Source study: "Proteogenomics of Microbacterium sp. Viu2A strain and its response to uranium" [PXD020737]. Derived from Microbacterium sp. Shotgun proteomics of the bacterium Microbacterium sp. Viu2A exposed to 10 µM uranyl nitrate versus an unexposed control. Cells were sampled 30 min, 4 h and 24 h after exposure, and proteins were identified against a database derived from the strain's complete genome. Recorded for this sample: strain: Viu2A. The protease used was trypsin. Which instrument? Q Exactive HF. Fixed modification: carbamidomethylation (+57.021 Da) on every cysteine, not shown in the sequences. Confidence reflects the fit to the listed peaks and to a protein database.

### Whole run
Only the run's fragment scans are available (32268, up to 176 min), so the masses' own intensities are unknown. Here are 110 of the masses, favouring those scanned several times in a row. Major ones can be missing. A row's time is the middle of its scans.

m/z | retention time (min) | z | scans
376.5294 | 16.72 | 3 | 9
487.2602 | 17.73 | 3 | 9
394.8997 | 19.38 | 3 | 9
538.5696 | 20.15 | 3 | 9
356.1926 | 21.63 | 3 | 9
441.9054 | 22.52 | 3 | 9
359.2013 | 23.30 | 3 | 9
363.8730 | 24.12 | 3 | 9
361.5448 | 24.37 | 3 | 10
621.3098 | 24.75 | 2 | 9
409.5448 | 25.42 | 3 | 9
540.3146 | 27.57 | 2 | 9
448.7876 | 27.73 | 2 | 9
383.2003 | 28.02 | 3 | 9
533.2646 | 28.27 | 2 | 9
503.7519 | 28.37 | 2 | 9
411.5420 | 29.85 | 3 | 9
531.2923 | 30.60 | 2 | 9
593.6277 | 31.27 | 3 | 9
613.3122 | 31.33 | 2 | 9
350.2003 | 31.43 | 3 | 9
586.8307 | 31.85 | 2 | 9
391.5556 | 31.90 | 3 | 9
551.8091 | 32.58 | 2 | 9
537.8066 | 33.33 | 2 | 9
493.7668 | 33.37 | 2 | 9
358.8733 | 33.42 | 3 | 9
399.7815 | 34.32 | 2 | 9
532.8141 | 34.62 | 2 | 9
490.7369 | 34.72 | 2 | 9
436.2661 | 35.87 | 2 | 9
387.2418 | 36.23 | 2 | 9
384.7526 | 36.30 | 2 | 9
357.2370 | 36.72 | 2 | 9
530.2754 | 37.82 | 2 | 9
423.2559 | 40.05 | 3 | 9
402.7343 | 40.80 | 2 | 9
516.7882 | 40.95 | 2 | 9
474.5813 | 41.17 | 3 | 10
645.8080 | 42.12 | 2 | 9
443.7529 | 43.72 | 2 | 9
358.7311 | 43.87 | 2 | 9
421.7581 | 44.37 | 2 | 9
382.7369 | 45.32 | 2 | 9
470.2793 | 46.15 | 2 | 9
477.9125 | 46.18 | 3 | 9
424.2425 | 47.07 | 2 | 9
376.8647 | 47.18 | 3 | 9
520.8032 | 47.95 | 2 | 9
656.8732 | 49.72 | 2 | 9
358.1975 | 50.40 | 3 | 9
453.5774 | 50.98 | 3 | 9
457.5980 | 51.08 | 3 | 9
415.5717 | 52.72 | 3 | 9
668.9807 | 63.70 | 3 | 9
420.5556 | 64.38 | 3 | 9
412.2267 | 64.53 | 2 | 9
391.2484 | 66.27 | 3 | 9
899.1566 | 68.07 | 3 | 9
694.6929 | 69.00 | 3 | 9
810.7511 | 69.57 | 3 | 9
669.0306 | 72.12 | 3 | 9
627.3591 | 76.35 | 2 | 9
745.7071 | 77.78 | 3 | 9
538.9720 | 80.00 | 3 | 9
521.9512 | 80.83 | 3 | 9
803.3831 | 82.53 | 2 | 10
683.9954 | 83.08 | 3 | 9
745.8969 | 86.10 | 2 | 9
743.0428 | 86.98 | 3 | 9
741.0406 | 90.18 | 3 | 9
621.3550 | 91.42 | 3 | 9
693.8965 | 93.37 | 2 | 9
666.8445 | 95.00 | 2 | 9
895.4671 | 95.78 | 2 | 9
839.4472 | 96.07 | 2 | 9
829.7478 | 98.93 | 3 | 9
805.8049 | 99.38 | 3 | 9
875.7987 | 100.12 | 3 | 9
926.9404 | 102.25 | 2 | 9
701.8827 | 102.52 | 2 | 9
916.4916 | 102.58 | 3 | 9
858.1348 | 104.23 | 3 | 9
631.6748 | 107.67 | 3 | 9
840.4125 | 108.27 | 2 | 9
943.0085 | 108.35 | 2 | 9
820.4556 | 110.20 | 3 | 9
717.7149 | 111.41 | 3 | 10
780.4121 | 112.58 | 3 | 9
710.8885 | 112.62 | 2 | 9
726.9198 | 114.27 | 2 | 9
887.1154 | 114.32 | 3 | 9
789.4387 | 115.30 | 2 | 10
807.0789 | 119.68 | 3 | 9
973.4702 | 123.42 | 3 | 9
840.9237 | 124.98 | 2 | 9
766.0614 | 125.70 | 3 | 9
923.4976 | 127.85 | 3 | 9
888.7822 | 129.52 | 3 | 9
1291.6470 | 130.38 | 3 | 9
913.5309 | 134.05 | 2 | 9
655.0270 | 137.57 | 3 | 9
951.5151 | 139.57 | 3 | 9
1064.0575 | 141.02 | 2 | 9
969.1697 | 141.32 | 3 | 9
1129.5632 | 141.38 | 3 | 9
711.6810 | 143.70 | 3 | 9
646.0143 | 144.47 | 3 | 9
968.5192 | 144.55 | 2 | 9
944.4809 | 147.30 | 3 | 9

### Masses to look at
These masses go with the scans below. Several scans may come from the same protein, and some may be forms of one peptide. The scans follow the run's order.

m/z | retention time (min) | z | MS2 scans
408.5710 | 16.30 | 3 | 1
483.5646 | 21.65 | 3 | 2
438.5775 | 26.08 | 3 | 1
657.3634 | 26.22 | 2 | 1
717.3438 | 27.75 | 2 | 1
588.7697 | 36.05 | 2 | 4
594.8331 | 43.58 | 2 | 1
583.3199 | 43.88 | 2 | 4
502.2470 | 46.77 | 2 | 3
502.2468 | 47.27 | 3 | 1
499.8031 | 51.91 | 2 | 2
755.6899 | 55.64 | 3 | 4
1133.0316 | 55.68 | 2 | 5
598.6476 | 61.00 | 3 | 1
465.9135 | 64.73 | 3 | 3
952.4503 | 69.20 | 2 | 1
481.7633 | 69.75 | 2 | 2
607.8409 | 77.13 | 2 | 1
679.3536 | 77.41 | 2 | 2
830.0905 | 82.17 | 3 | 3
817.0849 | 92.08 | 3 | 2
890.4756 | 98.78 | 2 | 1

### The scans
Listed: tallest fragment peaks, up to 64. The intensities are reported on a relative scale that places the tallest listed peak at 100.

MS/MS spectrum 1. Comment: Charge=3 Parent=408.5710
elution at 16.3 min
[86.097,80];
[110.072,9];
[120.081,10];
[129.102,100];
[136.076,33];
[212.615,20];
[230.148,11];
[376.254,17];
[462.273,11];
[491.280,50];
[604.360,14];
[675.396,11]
Peptide matches:
  KAVYSAIDTKK	very high
Peaks accounted for: [(376.254, "y3"), (491.280, "y4"), (604.360, "y5"), (675.396, "y6"), (462.273, "b4"), (129.102, "y1-H2O"), (230.148, "int(TK)"), (86.097, "immonium L/I"), (136.076, "immonium Y")]

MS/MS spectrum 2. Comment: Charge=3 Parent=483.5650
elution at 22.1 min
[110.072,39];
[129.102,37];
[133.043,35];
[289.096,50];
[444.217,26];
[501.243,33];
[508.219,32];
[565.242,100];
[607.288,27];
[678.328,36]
Peptide matches:
  GAKEAADGAAVDAM[+15.9949]R	low
Peaks accounted for: [(508.219, "y4"), (607.288, "y5"), (678.328, "y6"), (444.217, "y4-CH4SO")]

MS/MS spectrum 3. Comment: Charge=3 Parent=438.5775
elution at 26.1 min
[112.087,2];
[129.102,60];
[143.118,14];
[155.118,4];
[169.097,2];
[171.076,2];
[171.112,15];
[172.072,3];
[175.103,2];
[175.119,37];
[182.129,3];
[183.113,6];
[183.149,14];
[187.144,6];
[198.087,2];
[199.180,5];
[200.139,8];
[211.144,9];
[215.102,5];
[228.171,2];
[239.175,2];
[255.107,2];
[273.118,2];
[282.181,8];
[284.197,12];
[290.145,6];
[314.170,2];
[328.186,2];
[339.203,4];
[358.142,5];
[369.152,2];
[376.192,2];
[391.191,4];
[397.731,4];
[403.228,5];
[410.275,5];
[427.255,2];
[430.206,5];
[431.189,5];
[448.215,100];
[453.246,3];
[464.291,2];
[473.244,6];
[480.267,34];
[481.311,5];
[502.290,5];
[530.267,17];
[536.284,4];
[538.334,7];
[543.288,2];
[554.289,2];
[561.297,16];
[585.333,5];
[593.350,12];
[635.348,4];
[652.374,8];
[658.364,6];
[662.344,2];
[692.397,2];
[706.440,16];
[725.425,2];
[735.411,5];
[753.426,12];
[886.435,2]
Peptide matches:
  KAPLAGNTIGTDR	very high
Peaks accounted for: [(175.119, "y1"), (290.145, "y2"), (391.191, "y3"), (448.215, "y4"), (561.297, "y5"), (662.344, "y6"), (200.139, "b2"), (410.275, "b4"), (481.311, "b5"), (538.334, "b6"), (652.374, "b7"), (753.426, "b8"), (273.118, "y2-NH3"), (430.206, "y4-H2O"), (431.189, "y4-NH3"), (543.288, "y5-H2O"), (886.435, "y9-H2O"), (182.129, "b2-H2O"), (183.113, "b2-NH3"), (464.291, "b5-NH3"), (635.348, "b7-NH3"), (735.411, "b8-H2O"), (725.425, "a8"), (143.118, "int(IG-CO)"), (169.097, "int(AP)"), (171.112, "int(IG)"), (172.072, "int(GN)"), (183.149, "int(PL-CO)"), (211.144, "int(PL)"), (282.181, "int(APL)"), (339.203, "int(PLAG)"), (453.246, "int(PLAGN)"), (554.289, "int(PLAGNT)"), (112.087, "immonium R-NH3")]
Likely also present: KVDVLVKGPGSGR, 3+, precursor 437.93. Ions: b2 228.171, y4 376.192, y5 473.244, y6 530.267, y7 658.364

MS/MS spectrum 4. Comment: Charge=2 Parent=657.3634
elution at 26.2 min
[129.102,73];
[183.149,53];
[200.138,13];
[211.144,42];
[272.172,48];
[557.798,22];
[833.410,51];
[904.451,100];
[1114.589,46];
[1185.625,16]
Peptide matches:
  KAPLAGNTIGTDR	high
Peaks accounted for: [(833.410, "y8"), (904.451, "y9"), (1114.589, "y11"), (557.798, "y11(2+)"), (1185.625, "y12"), (200.138, "b2"), (183.149, "int(PL-CO)"), (211.144, "int(PL)")]

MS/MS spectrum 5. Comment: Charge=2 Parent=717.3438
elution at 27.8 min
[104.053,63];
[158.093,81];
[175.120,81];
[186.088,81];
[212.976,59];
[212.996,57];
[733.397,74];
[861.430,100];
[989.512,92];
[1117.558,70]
Peptide matches:
  NAMQQQSQTLER	very high
Peaks accounted for: [(175.120, "y1"), (733.397, "y6"), (861.430, "y7"), (989.512, "y8"), (1117.558, "y9"), (186.088, "b2"), (158.093, "a2"), (104.053, "immonium M")]

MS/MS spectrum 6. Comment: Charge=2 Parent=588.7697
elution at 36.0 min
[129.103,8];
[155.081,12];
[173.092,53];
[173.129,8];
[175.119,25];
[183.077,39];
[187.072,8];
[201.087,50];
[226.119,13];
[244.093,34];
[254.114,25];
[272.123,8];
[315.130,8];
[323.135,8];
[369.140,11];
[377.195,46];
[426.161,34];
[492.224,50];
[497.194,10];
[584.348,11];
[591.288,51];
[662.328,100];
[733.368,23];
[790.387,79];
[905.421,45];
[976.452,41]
Peptide matches:
  EAADGAAVDAMR	very high
Peaks accounted for: [(175.119, "y1"), (377.195, "y3"), (492.224, "y4"), (591.288, "y5"), (662.328, "y6"), (733.368, "y7"), (790.387, "y8"), (905.421, "y9"), (976.452, "y10"), (201.087, "b2"), (272.123, "b3"), (183.077, "b2-H2O"), (254.114, "b3-H2O"), (369.140, "b4-H2O"), (426.161, "b5-H2O"), (497.194, "b6-H2O"), (173.092, "a2"), (187.072, "int(AD)"), (244.093, "int(ADG)"), (315.130, "int(AADG)")]

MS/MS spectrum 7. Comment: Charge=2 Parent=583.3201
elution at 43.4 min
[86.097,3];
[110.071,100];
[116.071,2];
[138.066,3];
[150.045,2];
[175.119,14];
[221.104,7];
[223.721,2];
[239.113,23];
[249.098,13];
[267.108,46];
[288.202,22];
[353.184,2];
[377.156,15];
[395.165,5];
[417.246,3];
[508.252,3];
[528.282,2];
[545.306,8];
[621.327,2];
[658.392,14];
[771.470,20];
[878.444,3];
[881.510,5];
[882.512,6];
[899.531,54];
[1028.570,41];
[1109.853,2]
Peptide matches:
  HEQLIQEIR	very high
Peaks accounted for: [(175.119, "y1"), (288.202, "y2"), (417.246, "y3"), (545.306, "y4"), (658.392, "y5"), (771.470, "y6"), (899.531, "y7"), (1028.570, "y8"), (267.108, "b2"), (395.165, "b3"), (508.252, "b4"), (621.327, "b5"), (878.444, "b7"), (528.282, "y4-NH3"), (881.510, "y7-H2O"), (882.512, "y7-NH3"), (249.098, "b2-H2O"), (377.156, "b3-H2O"), (239.113, "a2"), (86.097, "immonium L/I"), (110.071, "immonium H")]

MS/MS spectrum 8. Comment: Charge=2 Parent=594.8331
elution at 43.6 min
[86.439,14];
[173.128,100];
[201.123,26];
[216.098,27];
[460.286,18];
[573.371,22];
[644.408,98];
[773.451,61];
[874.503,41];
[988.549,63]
Peptide matches:
  VTNTEAISVVR	very high
Peaks accounted for: [(460.286, "y4"), (573.371, "y5"), (644.408, "y6"), (773.451, "y7"), (874.503, "y8"), (988.549, "y9"), (201.123, "b2"), (173.128, "a2"), (216.098, "int(TN)")]

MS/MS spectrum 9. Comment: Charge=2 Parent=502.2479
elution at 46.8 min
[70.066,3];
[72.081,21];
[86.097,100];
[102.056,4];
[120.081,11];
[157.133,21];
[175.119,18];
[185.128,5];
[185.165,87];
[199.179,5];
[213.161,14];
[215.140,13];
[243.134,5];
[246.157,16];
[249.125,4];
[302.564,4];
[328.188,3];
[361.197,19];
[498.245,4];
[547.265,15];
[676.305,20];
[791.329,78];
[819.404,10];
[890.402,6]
Peptide matches:
  LVDEGEWR	very high
Peaks accounted for: [(175.119, "y1"), (361.197, "y2"), (547.265, "y4"), (676.305, "y5"), (791.329, "y6"), (890.402, "y7"), (213.161, "b2"), (328.188, "b3"), (185.165, "a2"), (72.081, "immonium V"), (86.097, "immonium L/I"), (102.056, "immonium E")]

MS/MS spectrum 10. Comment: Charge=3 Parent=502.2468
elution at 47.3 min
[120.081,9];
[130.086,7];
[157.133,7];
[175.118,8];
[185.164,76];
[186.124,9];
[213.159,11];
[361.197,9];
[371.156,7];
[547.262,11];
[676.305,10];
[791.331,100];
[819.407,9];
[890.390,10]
Peptide matches:
  TGWRLVDEGEWR selected as M+1	high
Peaks accounted for: [(175.118, "y1"), (361.197, "y2"), (547.262, "y4"), (676.305, "y5"), (791.331, "y6"), (890.390, "y7"), (185.164, "int(LV-CO)"), (213.159, "int(LV)")]

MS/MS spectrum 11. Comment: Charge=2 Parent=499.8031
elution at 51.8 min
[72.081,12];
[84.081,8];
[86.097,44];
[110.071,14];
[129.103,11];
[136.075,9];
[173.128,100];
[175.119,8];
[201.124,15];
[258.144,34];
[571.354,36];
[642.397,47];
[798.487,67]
Peptide matches:
  SLGVAPVTVR	very high
Peaks accounted for: [(175.119, "y1"), (571.354, "y5"), (642.397, "y6"), (798.487, "y8"), (201.124, "b2"), (258.144, "b3"), (173.128, "a2"), (72.081, "immonium V"), (86.097, "immonium L/I")]

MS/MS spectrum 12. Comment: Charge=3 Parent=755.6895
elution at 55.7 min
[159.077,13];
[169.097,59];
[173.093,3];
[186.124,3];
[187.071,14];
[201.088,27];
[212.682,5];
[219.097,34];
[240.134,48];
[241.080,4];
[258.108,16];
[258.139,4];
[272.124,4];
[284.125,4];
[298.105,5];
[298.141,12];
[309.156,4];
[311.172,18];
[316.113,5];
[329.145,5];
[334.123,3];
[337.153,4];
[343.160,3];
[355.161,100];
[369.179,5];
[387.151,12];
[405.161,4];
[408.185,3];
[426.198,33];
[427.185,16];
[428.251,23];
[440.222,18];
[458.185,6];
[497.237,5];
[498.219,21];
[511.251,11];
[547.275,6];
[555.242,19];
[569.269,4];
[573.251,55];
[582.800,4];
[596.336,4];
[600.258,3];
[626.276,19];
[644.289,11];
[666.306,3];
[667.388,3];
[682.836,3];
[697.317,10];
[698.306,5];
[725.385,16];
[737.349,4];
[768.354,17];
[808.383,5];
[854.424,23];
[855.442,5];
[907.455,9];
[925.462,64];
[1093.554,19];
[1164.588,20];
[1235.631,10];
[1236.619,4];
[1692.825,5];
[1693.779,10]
Peptide matches:
  KVEAPAEEAPAAAEADAAPAADAE	very high
Peaks accounted for: [(219.097, "y2"), (334.123, "y3"), (405.161, "y4"), (573.251, "y6"), (644.289, "y7"), (428.251, "b4"), (596.336, "b6"), (725.385, "b7"), (854.424, "b8"), (925.462, "b9"), (1093.554, "b11"), (547.275, "b11(2+)"), (1164.588, "b12"), (582.800, "b12(2+)"), (1235.631, "b13"), (682.836, "b14(2+)"), (1692.825, "b18"), (201.088, "y2-H2O"), (316.113, "y3-H2O"), (387.151, "y4-H2O"), (458.185, "y5-H2O"), (555.242, "y6-H2O"), (626.276, "y7-H2O"), (697.317, "y8-H2O"), (907.455, "b9-H2O"), (159.077, "int(AD-CO)"), (169.097, "int(AP)"), (187.071, "int(AD)"), (240.134, "int(APA)"), (258.108, "int(ADA)"), (272.124, "int(AAE)"), (298.141, "int(EAP)"), (311.172, "int(APAA)"), (329.145, "int(ADAA)"), (343.160, "int(AAAE)"), (355.161, "int(DAAP)"), (369.179, "int(EAPA)"), (426.198, "int(PAADA)"), (427.185, "int(PAEE)"), (498.219, "int(PAEEA)"), (511.251, "int(PAAAEA)")]

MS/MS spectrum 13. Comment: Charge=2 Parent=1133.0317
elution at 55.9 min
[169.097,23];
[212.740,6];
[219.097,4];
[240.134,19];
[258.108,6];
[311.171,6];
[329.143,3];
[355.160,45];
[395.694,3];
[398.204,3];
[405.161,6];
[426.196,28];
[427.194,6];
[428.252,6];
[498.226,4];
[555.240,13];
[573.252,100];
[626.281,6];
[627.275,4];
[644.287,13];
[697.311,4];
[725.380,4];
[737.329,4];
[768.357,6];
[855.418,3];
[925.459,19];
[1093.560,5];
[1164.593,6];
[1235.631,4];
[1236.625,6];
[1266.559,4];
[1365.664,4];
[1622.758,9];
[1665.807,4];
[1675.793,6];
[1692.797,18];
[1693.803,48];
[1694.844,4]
Same neutral mass as scan 12, in a different charge state and at about the same time. Shared peaks include scan 12's b11, b12, b13, b18, y2, y4, y6 and y7.
Peptide matches:
  KVEAPAEEAPAAAEADAAPAADAE	high
Peaks accounted for: [(219.097, "y2"), (405.161, "y4"), (573.252, "y6"), (644.287, "y7"), (428.252, "b4"), (725.380, "b7"), (925.459, "b9"), (1093.560, "b11"), (1164.593, "b12"), (1235.631, "b13"), (1692.797, "b18"), (555.240, "y6-H2O"), (626.281, "y7-H2O"), (697.311, "y8-H2O"), (1675.793, "b18-NH3"), (169.097, "int(AP)"), (240.134, "int(APA)"), (258.108, "int(ADA)"), (311.171, "int(APAA)"), (329.143, "int(ADAA)"), (355.160, "int(DAAP)"), (426.196, "int(PAADA)"), (1236.625, "b13 isotope")]

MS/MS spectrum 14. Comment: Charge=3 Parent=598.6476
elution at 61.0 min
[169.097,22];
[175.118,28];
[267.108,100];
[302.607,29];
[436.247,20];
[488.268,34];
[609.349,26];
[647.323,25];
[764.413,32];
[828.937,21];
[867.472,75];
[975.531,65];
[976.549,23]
Peptide matches:
  HEQLIQEIRDAGAGTR	high
Peaks accounted for: [(175.118, "y1"), (764.413, "y14(2+)"), (828.937, "y15(2+)"), (267.108, "b2")]

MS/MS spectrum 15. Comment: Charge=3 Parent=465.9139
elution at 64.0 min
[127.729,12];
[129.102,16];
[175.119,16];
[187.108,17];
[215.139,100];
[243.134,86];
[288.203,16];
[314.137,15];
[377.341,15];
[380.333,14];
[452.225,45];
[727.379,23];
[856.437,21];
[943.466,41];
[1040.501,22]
Peptide matches:
  LEIPSEFKGGYR	very high
Peaks accounted for: [(175.119, "y1"), (452.225, "y4"), (727.379, "y6"), (856.437, "y7"), (943.466, "y8"), (1040.501, "y9"), (243.134, "b2"), (215.139, "a2"), (314.137, "int(PSE)")]

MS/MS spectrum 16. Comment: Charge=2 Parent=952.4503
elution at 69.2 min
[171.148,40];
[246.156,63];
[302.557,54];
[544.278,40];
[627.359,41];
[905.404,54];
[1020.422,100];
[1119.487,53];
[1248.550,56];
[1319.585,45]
Peptide matches:
  VVSADLAEVDATADADDAR	high
Peaks accounted for: [(246.156, "y2"), (905.404, "y9"), (1020.422, "y10"), (1119.487, "y11"), (1248.550, "y12"), (1319.585, "y13"), (171.148, "a2")]

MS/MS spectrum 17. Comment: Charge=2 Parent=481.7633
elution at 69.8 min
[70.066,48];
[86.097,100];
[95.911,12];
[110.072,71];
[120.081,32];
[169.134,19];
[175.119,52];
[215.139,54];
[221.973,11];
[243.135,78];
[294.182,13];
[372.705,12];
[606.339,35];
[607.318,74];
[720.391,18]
Peptide matches:
  LEIPSEFK	high
Peaks accounted for: [(294.182, "y2"), (607.318, "y5"), (720.391, "y6"), (243.135, "b2"), (215.139, "a2"), (70.066, "immonium P"), (86.097, "immonium L/I"), (120.081, "immonium F")]

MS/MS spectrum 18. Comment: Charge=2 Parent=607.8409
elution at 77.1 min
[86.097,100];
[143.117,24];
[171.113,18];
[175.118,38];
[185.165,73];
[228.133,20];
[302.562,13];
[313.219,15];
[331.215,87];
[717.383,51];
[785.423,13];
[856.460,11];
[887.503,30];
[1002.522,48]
Peptide matches:
  LVDGLSAIDGVR	high
Peaks accounted for: [(175.118, "y1"), (331.215, "y3"), (717.383, "y7"), (887.503, "y9"), (1002.522, "y10"), (185.165, "a2"), (143.117, "int(GL-CO)"), (171.113, "int(GL)"), (86.097, "immonium L/I")]

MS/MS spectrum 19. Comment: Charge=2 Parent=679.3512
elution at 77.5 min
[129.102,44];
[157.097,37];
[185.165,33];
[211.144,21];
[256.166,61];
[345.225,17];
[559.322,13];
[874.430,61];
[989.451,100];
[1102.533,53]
Peptide matches:
  GVVIDGEEVDLGR	very high
Peaks accounted for: [(345.225, "y3"), (559.322, "y5"), (874.430, "y8"), (989.451, "y9"), (1102.533, "y10"), (157.097, "b2"), (256.166, "b3"), (129.102, "a2")]

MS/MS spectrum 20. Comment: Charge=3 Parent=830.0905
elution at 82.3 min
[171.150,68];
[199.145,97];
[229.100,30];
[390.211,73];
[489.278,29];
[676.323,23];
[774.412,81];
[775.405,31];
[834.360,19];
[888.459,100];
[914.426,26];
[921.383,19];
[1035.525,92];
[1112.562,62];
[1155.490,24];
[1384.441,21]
Peptide matches:
  VVIGEGEKDNAPMLFNGEVVGTGR	high
Peaks accounted for: [(390.211, "y4"), (489.278, "y5"), (774.412, "y8"), (888.459, "y9"), (1035.525, "y10"), (199.145, "b2"), (1112.562, "b11"), (171.150, "a2"), (229.100, "int(PM)")]

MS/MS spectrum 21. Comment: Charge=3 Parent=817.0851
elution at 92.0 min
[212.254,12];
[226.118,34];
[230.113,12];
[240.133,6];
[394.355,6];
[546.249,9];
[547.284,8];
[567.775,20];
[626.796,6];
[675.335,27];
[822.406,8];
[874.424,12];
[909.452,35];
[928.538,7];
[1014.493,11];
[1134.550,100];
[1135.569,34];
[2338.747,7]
Peptide matches:
  IAPDFSVTQVGTVPQSFGAAQSGGK	low
Peaks accounted for: [(547.284, "y6"), (675.335, "y8"), (822.406, "y9"), (909.452, "y10"), (1134.550, "y12"), (567.775, "y12(2+)"), (230.113, "y5-NH3(2+)"), (226.118, "int(PQ)"), (546.249, "int(PDFSV)")]

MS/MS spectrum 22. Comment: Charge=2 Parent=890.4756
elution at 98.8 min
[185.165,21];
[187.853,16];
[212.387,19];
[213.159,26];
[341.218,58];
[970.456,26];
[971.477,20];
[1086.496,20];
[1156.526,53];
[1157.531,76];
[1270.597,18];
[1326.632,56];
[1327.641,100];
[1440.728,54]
Peptide matches:
  IVQIGIADFANSAAYAR	high
Peaks accounted for: [(970.456, "y9"), (1156.526, "y11"), (1326.632, "y13"), (213.159, "b2"), (341.218, "b3"), (185.165, "a2")]

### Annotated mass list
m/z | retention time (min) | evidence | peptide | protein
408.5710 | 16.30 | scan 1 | KAVYSAIDTKK | ABC transporter substrate-binding protein (A0AAJ5VBA7)
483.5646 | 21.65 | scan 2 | GAKEAADGAAVDAM[+15.9949]R (uncertain) | glpX, if the peptide is right
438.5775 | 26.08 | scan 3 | KAPLAGNTIGTDR | orn
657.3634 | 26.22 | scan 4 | KAPLAGNTIGTDR | orn
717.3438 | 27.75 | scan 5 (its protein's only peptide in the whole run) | NAMQQQSQTLER | GNAT family N-acetyltransferase (A0AAD3ZY82) (rests on one peptide)
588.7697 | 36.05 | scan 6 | EAADGAAVDAMR | glpX
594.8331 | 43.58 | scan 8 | VTNTEAISVVR | argB
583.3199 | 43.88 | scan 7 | HEQLIQEIR | glpX
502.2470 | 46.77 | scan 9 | LVDEGEWR | Dihydrofolate reductase (A0AAD3X4K2)
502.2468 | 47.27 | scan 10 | TGWRLVDEGEWR selected as M+1 | Dihydrofolate reductase (A0AAD3X4K2)
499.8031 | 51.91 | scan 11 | SLGVAPVTVR | GntR family transcriptional regulator (A0ACD4B4X4)
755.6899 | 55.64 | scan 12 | KVEAPAEEAPAAAEADAAPAADAE | rpsP
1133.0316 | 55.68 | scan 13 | KVEAPAEEAPAAAEADAAPAADAE | rpsP
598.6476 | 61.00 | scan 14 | HEQLIQEIRDAGAGTR | glpX
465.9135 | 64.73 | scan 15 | LEIPSEFKGGYR | argB
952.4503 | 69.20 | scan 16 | VVSADLAEVDATADADDAR | Formimidoylglutamase (A0A4Y4B4U7)
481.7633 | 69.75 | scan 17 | LEIPSEFK | argB
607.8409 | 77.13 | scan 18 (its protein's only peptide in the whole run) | LVDGLSAIDGVR | sufS (rests on one peptide)
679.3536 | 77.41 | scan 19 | GVVIDGEEVDLGR | argB
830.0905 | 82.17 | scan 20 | VVIGEGEKDNAPMLFNGEVVGTGR | glpX
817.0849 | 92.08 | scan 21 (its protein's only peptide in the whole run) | IAPDFSVTQVGTVPQSFGAAQSGGK (uncertain) | DUF7507 domain-containing protein (A0AAJ5VDF2), if the peptide is right (rests on one peptide)
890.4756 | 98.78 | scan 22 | IVQIGIADFANSAAYAR | Formimidoylglutamase (A0A4Y4B4U7)

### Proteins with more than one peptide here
- Scans 6, 7, 14 and 20: 4 peptides of Class II fructose-bisphosphatase (glpX, A0ACD4B3B9, Microbacterium maritypicum). These scans cover residues 42-53, 65-88 and 180-195 of its 328 residues. Scan 2 may belong here too.
- Scans 8, 15, 17 and 19: 4 peptides of Acetylglutamate kinase (argB, A0ACD4B9X3, Microbacterium maritypicum). These scans cover residues 83-105 and 144-156 of its 305 residues.
- Scans 9 and 10: 2 peptides of Dihydrofolate reductase (F6W70_06995, A0AAD3X4K2, Microbacterium maritypicum). These scans cover residues 132-143 of its 158 residues.
- Scans 16 and 22: 2 peptides of Formimidoylglutamase (MLI01_06070, A0A4Y4B4U7, Microbacterium maritypicum). These scans cover residues 174-190 and 272-290 of its 310 residues.